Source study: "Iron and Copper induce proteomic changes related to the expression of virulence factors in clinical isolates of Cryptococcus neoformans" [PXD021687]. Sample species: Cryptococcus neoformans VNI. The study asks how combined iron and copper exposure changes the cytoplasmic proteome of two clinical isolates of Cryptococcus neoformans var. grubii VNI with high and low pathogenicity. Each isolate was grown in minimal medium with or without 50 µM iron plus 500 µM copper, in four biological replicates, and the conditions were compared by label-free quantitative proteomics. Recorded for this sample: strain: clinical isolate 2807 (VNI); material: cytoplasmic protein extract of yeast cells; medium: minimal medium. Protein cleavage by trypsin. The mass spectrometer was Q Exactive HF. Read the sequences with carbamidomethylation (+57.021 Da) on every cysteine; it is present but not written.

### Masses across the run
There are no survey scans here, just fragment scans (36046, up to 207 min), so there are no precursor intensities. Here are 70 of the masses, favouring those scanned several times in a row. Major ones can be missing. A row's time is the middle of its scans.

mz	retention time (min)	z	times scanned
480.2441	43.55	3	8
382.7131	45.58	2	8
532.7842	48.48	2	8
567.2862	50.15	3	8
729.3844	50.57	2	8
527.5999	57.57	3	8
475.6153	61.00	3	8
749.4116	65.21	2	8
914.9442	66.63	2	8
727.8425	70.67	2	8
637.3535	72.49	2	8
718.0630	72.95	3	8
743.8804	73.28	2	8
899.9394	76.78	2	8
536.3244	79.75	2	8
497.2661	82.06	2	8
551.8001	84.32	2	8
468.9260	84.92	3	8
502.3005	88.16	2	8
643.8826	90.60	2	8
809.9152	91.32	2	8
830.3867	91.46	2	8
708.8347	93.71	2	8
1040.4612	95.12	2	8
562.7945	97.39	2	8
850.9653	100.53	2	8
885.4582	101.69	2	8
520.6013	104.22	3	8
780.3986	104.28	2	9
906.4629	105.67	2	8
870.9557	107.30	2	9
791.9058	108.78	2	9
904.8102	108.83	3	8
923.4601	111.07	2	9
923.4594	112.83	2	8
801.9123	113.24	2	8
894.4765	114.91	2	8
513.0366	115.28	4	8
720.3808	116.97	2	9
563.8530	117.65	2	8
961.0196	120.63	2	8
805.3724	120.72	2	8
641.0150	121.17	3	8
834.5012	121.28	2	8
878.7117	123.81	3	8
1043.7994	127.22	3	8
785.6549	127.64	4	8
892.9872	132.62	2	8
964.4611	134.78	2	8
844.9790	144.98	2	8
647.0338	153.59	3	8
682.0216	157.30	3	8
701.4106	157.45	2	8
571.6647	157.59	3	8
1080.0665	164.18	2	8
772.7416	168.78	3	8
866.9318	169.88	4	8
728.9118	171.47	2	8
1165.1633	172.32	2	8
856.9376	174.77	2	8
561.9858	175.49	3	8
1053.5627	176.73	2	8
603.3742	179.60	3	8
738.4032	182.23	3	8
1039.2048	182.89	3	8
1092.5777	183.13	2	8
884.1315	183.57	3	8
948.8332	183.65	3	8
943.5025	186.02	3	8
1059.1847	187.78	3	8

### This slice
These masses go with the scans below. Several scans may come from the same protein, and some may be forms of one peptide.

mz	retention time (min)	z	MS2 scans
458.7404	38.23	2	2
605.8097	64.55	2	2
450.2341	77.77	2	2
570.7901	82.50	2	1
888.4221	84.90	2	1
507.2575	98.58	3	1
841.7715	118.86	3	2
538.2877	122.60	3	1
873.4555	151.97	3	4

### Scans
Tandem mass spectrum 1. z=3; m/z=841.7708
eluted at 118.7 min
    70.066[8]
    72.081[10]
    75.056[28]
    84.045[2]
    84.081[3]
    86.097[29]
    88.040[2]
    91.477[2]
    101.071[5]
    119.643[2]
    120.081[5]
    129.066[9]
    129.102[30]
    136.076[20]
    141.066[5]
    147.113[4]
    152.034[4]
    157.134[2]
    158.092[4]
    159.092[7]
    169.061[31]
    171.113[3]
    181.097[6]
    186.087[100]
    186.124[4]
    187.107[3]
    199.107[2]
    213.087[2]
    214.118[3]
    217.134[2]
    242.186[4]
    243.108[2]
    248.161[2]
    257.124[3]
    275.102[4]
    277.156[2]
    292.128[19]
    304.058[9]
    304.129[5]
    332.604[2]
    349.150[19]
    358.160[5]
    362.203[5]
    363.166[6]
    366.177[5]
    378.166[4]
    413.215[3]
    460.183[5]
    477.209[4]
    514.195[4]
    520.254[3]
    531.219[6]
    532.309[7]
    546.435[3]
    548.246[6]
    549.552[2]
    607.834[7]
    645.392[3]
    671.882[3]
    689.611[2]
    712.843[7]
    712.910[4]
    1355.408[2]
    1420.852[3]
Proposed sequence: GQYQAYLDELKPTIEELGINTK [0.99]
Assigned peaks: immonium P 70.066, immonium E-H2O 84.045, immonium K-NH3 84.081, immonium L/I 86.097, immonium D 88.040, immonium Q 101.071, y1-H2O 129.102, immonium Y 136.076, y1 147.113, a2 158.092, b2-NH3 169.061, internal-LG 171.113, internal-PT-H2O 181.097, b2 186.087, internal-PT 199.107, internal-LK 242.186, y2 248.161, internal-YL 277.156, internal-QY 292.128, b3 349.150, internal-LDE 358.160, y3 362.203, internal-YQA 363.166, b4-NH3 460.183, b4 477.209, a5 520.254, b5-NH3 531.219, y5 532.309, b5 548.246, y11 2+ 607.834, y6 645.392, y12 2+ 671.882

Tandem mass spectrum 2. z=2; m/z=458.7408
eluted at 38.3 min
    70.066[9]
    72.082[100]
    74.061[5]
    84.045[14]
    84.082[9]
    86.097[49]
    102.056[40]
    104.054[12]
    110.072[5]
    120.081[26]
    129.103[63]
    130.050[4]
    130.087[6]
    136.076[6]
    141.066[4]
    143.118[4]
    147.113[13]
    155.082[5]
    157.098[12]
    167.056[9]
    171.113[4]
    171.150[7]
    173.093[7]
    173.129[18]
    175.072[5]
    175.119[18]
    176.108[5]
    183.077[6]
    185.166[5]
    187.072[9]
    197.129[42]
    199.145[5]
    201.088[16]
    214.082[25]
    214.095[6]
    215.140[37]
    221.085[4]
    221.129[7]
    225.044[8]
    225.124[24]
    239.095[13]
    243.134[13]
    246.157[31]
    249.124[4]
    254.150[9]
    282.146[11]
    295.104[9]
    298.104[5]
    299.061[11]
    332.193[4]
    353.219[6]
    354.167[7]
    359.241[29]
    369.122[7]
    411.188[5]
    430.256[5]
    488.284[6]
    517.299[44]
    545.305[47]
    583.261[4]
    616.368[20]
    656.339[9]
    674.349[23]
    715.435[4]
Proposed sequence: ELEGELAR [0.99]
Assigned peaks: immonium E-H2O 84.045, immonium L/I 86.097, a1 102.056, y1 175.119, a2 215.140, b2-H2O 225.124, b2 243.134, y2 246.157, b3-H2O 354.167, y3 359.241, b4-H2O 411.188, y4 488.284, y5 545.305, y6-H2O 656.339, y6 674.349

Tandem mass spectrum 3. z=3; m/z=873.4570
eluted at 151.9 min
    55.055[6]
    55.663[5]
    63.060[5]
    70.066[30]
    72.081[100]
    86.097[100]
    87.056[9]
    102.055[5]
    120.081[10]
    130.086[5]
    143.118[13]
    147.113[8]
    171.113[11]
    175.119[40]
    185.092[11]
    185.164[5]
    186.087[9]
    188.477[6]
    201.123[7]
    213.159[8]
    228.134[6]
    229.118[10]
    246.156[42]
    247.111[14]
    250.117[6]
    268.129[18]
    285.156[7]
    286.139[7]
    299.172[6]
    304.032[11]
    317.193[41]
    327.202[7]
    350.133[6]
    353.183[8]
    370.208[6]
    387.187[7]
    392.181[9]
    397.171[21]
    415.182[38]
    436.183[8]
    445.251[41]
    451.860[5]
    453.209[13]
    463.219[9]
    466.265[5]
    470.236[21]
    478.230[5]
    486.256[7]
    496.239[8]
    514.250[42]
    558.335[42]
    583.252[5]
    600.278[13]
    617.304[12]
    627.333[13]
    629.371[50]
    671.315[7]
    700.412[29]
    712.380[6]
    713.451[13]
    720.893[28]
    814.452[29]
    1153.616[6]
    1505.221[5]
Proposed sequence: GLNNAFAYDLVPSTEVINAALQAAR [0.99]
Assigned peaks: immonium P 70.066, immonium V 72.081, immonium L/I 86.097, immonium N 87.056, immonium E 102.055, immonium F 120.081, a2 143.118, b2 171.113, y1 175.119, internal-PS 185.092, internal-LV-CO 185.164, internal-NA 186.087, internal-DL-CO 201.123, internal-LV 213.159, internal-LN 228.134, internal-DL 229.118, y2 246.156, b3-NH3 268.129, b3 285.156, internal-PST 286.139, internal-INA 299.172, y3 317.193, internal-VIN 327.202, internal-AYD 350.133, internal-INAA 370.208, internal-YDL 392.181, internal-PSTE 415.182, y4 445.251, b5-NH3 453.209, internal-AYDL 463.219, b5 470.236, internal-PSTEV 514.250, y5 558.335, b6-NH3 600.278, b6 617.304, internal-PSTEVI 627.333, y6 629.371, b7-NH3 671.315, y7 700.412, y14-NH3 2+ 712.380, y14 2+ 720.893, y8 814.452

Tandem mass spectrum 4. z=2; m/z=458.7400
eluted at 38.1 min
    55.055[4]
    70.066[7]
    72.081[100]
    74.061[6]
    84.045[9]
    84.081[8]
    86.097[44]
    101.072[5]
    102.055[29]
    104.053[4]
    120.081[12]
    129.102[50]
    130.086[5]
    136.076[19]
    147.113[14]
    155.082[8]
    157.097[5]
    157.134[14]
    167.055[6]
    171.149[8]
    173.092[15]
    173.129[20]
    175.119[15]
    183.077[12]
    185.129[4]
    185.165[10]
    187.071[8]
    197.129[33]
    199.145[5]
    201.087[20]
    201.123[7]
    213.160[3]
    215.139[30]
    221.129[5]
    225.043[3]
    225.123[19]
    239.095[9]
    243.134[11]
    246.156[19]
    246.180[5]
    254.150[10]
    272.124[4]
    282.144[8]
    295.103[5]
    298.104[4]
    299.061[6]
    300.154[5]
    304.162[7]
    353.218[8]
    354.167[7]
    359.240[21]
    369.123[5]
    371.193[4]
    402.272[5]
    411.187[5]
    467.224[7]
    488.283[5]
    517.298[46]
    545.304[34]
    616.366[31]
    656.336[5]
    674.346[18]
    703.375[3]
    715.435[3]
The same precursor as scan 2 and at about the same time. The peaks in common include that scan's b2, y1, y2, y3, y4, y5 and y6.
Proposed sequence: ELEGELAR [0.99]
Assigned peaks: immonium E-H2O 84.045, immonium L/I 86.097, a1 102.055, y1 175.119, a2 215.139, b2-H2O 225.123, b2 243.134, y2 246.156, internal-LEG-H2O 282.144, internal-LEG 300.154, b3-H2O 354.167, y3 359.240, internal-GELA 371.193, b4-H2O 411.187, y4 488.283, y5 545.304, y6-H2O 656.336, y6 674.346

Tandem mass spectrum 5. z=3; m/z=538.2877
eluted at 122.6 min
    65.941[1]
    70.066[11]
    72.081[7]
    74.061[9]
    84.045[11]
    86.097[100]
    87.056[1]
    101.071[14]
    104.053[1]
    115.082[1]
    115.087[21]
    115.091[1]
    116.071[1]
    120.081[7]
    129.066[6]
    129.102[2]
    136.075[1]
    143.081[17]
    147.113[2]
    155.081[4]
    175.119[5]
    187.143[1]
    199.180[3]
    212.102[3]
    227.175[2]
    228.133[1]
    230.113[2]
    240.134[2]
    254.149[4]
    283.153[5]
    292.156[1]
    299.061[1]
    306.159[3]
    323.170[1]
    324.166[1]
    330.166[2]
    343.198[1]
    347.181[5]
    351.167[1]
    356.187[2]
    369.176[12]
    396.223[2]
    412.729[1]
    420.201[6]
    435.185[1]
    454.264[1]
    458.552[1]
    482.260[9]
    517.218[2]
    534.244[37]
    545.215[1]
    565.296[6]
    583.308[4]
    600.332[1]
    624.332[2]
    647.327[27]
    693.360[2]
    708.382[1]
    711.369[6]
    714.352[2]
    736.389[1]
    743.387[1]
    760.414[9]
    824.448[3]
Proposed sequence: no reliable match

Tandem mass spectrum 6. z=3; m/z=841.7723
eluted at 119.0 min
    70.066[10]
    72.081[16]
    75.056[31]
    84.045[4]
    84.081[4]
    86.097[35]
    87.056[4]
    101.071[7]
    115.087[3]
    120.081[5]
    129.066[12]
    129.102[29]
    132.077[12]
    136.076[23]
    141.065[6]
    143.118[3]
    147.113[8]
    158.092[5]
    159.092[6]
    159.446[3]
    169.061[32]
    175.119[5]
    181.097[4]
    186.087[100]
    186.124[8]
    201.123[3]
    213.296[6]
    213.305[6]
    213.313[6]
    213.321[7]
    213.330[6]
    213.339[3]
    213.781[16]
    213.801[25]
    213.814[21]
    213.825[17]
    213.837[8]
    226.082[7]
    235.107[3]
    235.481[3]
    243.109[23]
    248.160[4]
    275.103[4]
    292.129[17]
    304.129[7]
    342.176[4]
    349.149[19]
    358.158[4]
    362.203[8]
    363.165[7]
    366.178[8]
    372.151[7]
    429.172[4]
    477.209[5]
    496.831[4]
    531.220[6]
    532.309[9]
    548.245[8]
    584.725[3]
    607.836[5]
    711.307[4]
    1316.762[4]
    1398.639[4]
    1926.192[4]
Same precursor as scan 1 and at about the same time. Recurring here: scan 1's b3, b4, b5, y1, y2, y3, y5 and y11 2+.
Proposed sequence: GQYQAYLDELKPTIEELGINTK [0.90]
Assigned peaks: immonium P 70.066, immonium E-H2O 84.045, immonium K-NH3 84.081, immonium L/I 86.097, immonium N 87.056, immonium Q 101.071, y1-H2O 129.102, immonium Y 136.076, y1 147.113, a2 158.092, b2-NH3 169.061, b2 186.087, internal-AY 235.107, y2 248.160, internal-QY 292.129, b3 349.149, internal-LDE 358.158, y3 362.203, internal-YQA 363.165, b4 477.209, b5-NH3 531.220, y5 532.309, b5 548.245, y11 2+ 607.836, b6 711.307

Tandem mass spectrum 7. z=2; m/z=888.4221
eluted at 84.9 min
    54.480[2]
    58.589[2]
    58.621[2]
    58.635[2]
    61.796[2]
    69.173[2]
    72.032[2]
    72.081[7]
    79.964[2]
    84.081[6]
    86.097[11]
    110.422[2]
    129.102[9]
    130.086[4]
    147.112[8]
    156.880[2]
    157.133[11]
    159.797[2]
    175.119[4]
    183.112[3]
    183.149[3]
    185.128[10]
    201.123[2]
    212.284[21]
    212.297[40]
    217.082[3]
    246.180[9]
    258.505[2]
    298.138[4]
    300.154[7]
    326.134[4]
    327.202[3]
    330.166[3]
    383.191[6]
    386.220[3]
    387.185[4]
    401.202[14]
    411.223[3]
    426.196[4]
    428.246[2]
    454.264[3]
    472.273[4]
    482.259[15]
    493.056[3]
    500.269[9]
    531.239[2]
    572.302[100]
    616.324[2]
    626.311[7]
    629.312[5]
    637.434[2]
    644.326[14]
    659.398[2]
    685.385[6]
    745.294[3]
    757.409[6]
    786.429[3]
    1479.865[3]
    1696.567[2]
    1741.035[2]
Proposed sequence: ALDTVEDDMTIPNDVK [0.99]
Assigned peaks: immonium V 72.081, immonium K-NH3 84.081, immonium L/I 86.097, y1-H2O 129.102, y1-NH3 130.086, y1 147.112, a2 157.133, internal-TV-H2O 183.112, b2 185.128, internal-TV 201.123, internal-DT 217.082, y2 246.180, b3 300.154, internal-LDT 330.166, b4-H2O 383.191, b4 401.202, internal-PNDV 426.196, a5 472.273, b5-H2O 482.259, b5 500.269, y5 572.302, b6 629.312, y6 685.385, y7 786.429

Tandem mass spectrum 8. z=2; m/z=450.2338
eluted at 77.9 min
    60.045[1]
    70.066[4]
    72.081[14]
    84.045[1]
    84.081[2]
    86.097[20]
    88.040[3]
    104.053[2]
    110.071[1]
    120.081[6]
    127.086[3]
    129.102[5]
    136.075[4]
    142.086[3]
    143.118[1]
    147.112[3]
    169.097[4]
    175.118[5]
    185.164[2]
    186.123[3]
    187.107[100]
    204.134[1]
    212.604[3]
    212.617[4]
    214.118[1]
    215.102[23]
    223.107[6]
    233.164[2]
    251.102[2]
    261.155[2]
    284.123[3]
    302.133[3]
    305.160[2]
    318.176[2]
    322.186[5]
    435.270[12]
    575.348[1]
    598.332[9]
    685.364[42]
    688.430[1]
Proposed sequence: DVSYIFR [0.99]
Assigned peaks: immonium S 60.045, immonium V 72.081, immonium L/I 86.097, a1 88.040, immonium F 120.081, immonium Y 136.075, y1 175.118, a2 187.107, b2 215.102, internal-SY-CO 223.107, internal-SY 251.102, b3-H2O 284.123, b3 302.133, y2-NH3 305.160, y2 322.186, y3 435.270, y4 598.332, y5 685.364

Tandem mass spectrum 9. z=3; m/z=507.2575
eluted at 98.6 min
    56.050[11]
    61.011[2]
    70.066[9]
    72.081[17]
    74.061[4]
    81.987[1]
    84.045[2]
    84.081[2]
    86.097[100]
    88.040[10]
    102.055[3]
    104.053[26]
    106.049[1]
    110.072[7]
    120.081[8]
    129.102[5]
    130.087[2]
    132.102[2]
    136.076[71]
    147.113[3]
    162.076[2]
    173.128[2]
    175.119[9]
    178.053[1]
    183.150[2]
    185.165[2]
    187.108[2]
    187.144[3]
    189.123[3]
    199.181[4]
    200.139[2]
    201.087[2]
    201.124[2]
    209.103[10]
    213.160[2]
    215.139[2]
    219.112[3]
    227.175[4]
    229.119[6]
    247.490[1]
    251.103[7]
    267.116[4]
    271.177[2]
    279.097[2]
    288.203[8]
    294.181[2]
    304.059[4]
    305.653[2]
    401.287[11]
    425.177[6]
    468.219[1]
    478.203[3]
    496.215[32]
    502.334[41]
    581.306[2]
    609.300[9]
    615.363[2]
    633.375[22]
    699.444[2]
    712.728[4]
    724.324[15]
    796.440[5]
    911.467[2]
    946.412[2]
Proposed sequence: HATDALDYMTLLR [0.99]
Assigned peaks: immonium T 74.061, immonium L/I 86.097, immonium D 88.040, immonium M 104.053, immonium H 110.072, immonium Y 136.076, y1 175.119, internal-TL-CO 187.144, internal-LL-CO 199.181, internal-LD-CO 201.124, b2 209.103, internal-TL 215.139, internal-LL 227.175, internal-LD 229.119, internal-DY-CO 251.103, y2-NH3 271.177, internal-DY 279.097, y2 288.203, y3 401.287, b4 425.177, a5 468.219, b5-H2O 478.203, b5 496.215, y4 502.334, a6 581.306, b6 609.300, y5-H2O 615.363, y5 633.375, b7 724.324, y6 796.440, y7 911.467

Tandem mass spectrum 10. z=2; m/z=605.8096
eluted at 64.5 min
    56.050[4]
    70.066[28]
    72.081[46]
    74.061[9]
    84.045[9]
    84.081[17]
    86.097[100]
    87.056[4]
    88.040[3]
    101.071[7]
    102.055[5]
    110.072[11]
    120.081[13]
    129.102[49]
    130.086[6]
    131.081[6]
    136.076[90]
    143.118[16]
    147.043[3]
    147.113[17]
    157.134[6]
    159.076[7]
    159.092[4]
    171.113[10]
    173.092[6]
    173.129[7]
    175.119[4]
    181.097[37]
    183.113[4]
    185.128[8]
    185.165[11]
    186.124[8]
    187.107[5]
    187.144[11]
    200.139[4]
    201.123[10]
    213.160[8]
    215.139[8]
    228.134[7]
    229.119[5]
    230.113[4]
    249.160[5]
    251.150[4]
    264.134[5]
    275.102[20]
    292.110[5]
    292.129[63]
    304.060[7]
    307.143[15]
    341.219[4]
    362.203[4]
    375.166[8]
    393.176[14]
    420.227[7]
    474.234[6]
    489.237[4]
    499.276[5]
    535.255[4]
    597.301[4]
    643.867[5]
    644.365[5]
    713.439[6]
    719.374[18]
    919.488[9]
Proposed sequence: YQTVIADICK [0.99]
Assigned peaks: immonium V 72.081, immonium T 74.061, immonium Q-NH3 84.045, immonium K-NH3 84.081, immonium L/I 86.097, immonium D 88.040, immonium Q 101.071, y1-H2O 129.102, y1-NH3 130.086, immonium Y 136.076, y1 147.113, internal-IA-CO 157.134, internal-TV-CO 173.129, internal-TV-H2O 183.113, internal-IA 185.128, internal-VI-CO 185.165, internal-TV 201.123, internal-VI 213.160, internal-DI 229.119, internal-QT 230.113, a2 264.134, b2-NH3 275.102, b2 292.129, y2 307.143, b3-H2O 375.166, b3 393.176, y3 420.227, b4-H2O 474.234, y4 535.255, p-NH3 2+ 597.301, y6 719.374, y8 919.488

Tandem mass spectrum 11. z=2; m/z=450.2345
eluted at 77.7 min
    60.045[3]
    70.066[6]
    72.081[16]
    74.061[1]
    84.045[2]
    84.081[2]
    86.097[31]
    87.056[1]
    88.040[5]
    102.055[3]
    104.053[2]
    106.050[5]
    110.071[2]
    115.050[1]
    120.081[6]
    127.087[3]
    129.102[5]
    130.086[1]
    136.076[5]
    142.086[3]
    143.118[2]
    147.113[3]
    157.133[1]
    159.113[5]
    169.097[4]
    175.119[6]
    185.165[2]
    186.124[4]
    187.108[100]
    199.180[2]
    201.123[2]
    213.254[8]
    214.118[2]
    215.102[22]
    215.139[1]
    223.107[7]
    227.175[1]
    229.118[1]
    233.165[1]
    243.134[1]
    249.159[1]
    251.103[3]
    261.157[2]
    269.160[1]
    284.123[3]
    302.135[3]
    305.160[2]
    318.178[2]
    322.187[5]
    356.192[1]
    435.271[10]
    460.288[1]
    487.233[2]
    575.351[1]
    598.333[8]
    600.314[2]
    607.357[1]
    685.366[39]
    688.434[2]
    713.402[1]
The same precursor as scan 8 and at about the same time. Recurring here: scan 8's b2, b3, y1, y2, y3, y4 and y5.
Proposed sequence: DVSYIFR [0.95]
Assigned peaks: immonium S 60.045, immonium V 72.081, immonium L/I 86.097, a1 88.040, immonium F 120.081, immonium Y 136.076, y1 175.119, a2 187.108, b2 215.102, internal-SY-CO 223.107, internal-SY 251.103, b3-H2O 284.123, b3 302.135, y2-NH3 305.160, y2 322.187, y3 435.271, y4 598.333, y5 685.366

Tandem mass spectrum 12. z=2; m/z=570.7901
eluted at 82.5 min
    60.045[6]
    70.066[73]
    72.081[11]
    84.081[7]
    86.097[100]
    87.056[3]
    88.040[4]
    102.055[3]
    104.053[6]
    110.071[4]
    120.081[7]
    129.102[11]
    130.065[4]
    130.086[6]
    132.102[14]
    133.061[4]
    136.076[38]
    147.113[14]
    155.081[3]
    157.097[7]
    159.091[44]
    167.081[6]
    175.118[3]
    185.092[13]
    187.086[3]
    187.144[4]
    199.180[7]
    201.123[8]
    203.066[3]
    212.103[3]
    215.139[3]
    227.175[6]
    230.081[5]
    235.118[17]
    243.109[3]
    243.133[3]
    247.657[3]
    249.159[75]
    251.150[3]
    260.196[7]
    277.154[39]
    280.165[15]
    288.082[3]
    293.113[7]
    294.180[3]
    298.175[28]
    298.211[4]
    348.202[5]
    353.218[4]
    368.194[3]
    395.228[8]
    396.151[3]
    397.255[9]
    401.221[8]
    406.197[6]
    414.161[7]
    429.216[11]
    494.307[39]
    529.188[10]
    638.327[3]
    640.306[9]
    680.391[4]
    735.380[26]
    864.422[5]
Proposed sequence: LYEPGWTFK [0.99]
Assigned peaks: immonium P 70.066, immonium K-NH3 84.081, immonium L/I 86.097, immonium E 102.055, immonium F 120.081, y1-H2O 129.102, y1-NH3 130.086, immonium Y 136.076, y1 147.113, internal-PG 155.081, immonium W 159.091, a2 249.159, b2 277.154, internal-YE 293.113, y2 294.180, y6 2+ 368.194, y3 395.228, b3 406.197, y5 638.327, y6 735.380, y7 864.422

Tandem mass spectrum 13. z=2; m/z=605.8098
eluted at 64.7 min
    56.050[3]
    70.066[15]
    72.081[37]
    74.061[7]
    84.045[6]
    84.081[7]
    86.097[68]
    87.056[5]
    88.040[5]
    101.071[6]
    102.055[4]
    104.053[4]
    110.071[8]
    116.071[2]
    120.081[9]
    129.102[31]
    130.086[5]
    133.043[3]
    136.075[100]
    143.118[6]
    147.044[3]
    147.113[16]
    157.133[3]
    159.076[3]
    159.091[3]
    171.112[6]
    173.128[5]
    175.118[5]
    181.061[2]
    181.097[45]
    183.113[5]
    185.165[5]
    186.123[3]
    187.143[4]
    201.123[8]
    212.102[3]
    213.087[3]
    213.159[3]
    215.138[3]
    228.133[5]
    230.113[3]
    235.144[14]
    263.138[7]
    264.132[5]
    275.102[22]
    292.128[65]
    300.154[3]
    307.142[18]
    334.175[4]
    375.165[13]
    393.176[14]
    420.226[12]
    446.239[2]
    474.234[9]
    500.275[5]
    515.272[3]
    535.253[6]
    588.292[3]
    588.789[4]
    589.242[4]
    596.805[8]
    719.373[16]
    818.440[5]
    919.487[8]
The same precursor as scan 10 and at about the same time. Shared peaks include that scan's b2, b3, y1, y2, y3, y4, y6 and y8.
Proposed sequence: YQTVIADICK [0.99]
Assigned peaks: immonium V 72.081, immonium T 74.061, immonium Q-NH3 84.045, immonium K-NH3 84.081, immonium L/I 86.097, immonium D 88.040, immonium Q 101.071, y1-H2O 129.102, y1-NH3 130.086, immonium C(cam) 133.043, immonium Y 136.075, y1 147.113, internal-TV-CO 173.128, internal-TV-H2O 183.113, internal-VI-CO 185.165, internal-TV 201.123, internal-QT-H2O 212.102, internal-VI 213.159, internal-QT 230.113, a2 264.132, b2-NH3 275.102, b2 292.128, internal-IAD 300.154, y2 307.142, b3-H2O 375.165, b3 393.176, y3 420.226, b4-H2O 474.234, y9-H2O 2+ 515.272, y4 535.253, p-H2O 2+ 596.805, y6 719.373, y7 818.440, y8 919.487

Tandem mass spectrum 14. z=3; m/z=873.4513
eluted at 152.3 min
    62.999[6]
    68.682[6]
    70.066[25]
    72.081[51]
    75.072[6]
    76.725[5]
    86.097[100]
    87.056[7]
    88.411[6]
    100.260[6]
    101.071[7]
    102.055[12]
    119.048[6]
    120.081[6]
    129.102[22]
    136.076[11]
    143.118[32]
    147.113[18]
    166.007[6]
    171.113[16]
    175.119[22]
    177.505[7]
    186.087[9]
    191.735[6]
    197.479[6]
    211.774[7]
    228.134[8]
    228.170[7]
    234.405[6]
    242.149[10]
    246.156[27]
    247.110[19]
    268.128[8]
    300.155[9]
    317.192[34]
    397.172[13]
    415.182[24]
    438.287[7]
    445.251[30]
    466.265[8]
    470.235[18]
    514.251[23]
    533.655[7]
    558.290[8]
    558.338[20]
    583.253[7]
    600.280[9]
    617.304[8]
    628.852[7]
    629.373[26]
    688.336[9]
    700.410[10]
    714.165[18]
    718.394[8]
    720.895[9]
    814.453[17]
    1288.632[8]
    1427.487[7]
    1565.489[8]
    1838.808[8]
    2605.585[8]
Same precursor as scan 3 and at about the same time. Recurring here: that scan's y2, y3, y4, y5, y6, y7, y8 and y14 2+.
Proposed sequence: GLNNAFAYDLVPSTEVINAALQAAR [0.90]
Assigned peaks: immonium P 70.066, immonium V 72.081, immonium L/I 86.097, immonium N 87.056, immonium Q 101.071, immonium E 102.055, immonium F 120.081, immonium Y 136.076, a2 143.118, b2 171.113, y1 175.119, internal-NA 186.087, internal-LN 228.134, internal-LQ 242.149, y2 246.156, b3-NH3 268.128, y3 317.192, internal-PSTE 415.182, y4 445.251, b5 470.235, internal-PSTEV 514.251, y5 558.338, b6-NH3 600.280, b6 617.304, y12 2+ 628.852, y6 629.373, b7 688.336, y7 700.410, y14 2+ 720.895, y8 814.453

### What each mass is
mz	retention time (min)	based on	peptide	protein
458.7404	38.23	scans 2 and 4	ELEGELAR	Squalene synthase (J9VH51)
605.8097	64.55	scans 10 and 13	YQTVIADICK	Squalene synthase (J9VH51)
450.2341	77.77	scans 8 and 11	DVSYIFR	Squalene synthase (J9VH51)
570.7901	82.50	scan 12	LYEPGWTFK	Squalene synthase (J9VH51)
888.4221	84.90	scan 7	ALDTVEDDMTIPNDVK	Squalene synthase (J9VH51)
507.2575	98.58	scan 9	HATDALDYMTLLR	Squalene synthase (J9VH51)
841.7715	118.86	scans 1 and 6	GQYQAYLDELKPTIEELGINTK	Cytochrome c oxidase subunit 6, mitochondrial (J9VIW7)
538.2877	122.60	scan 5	unassigned	-
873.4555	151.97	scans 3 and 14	GLNNAFAYDLVPSTEVINAALQAAR	Cytochrome c oxidase subunit 6, mitochondrial (J9VIW7)

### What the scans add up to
- Scans 1, 3, 6 and 14: 2 peptides of Cytochrome c oxidase subunit 6, mitochondrial (CNAG_03861, J9VIW7). These scans cover residues 66-90 and 113-134 of its 142 residues.
- Scans 2, 4, 7, 8, 9, 10, 11, 12 and 13: 6 peptides of Squalene synthase (CNAG_07510, J9VH51). These scans cover residues 68-75, 86-101, 112-120, 147-156, 286-298 and 350-356 of its 509 residues.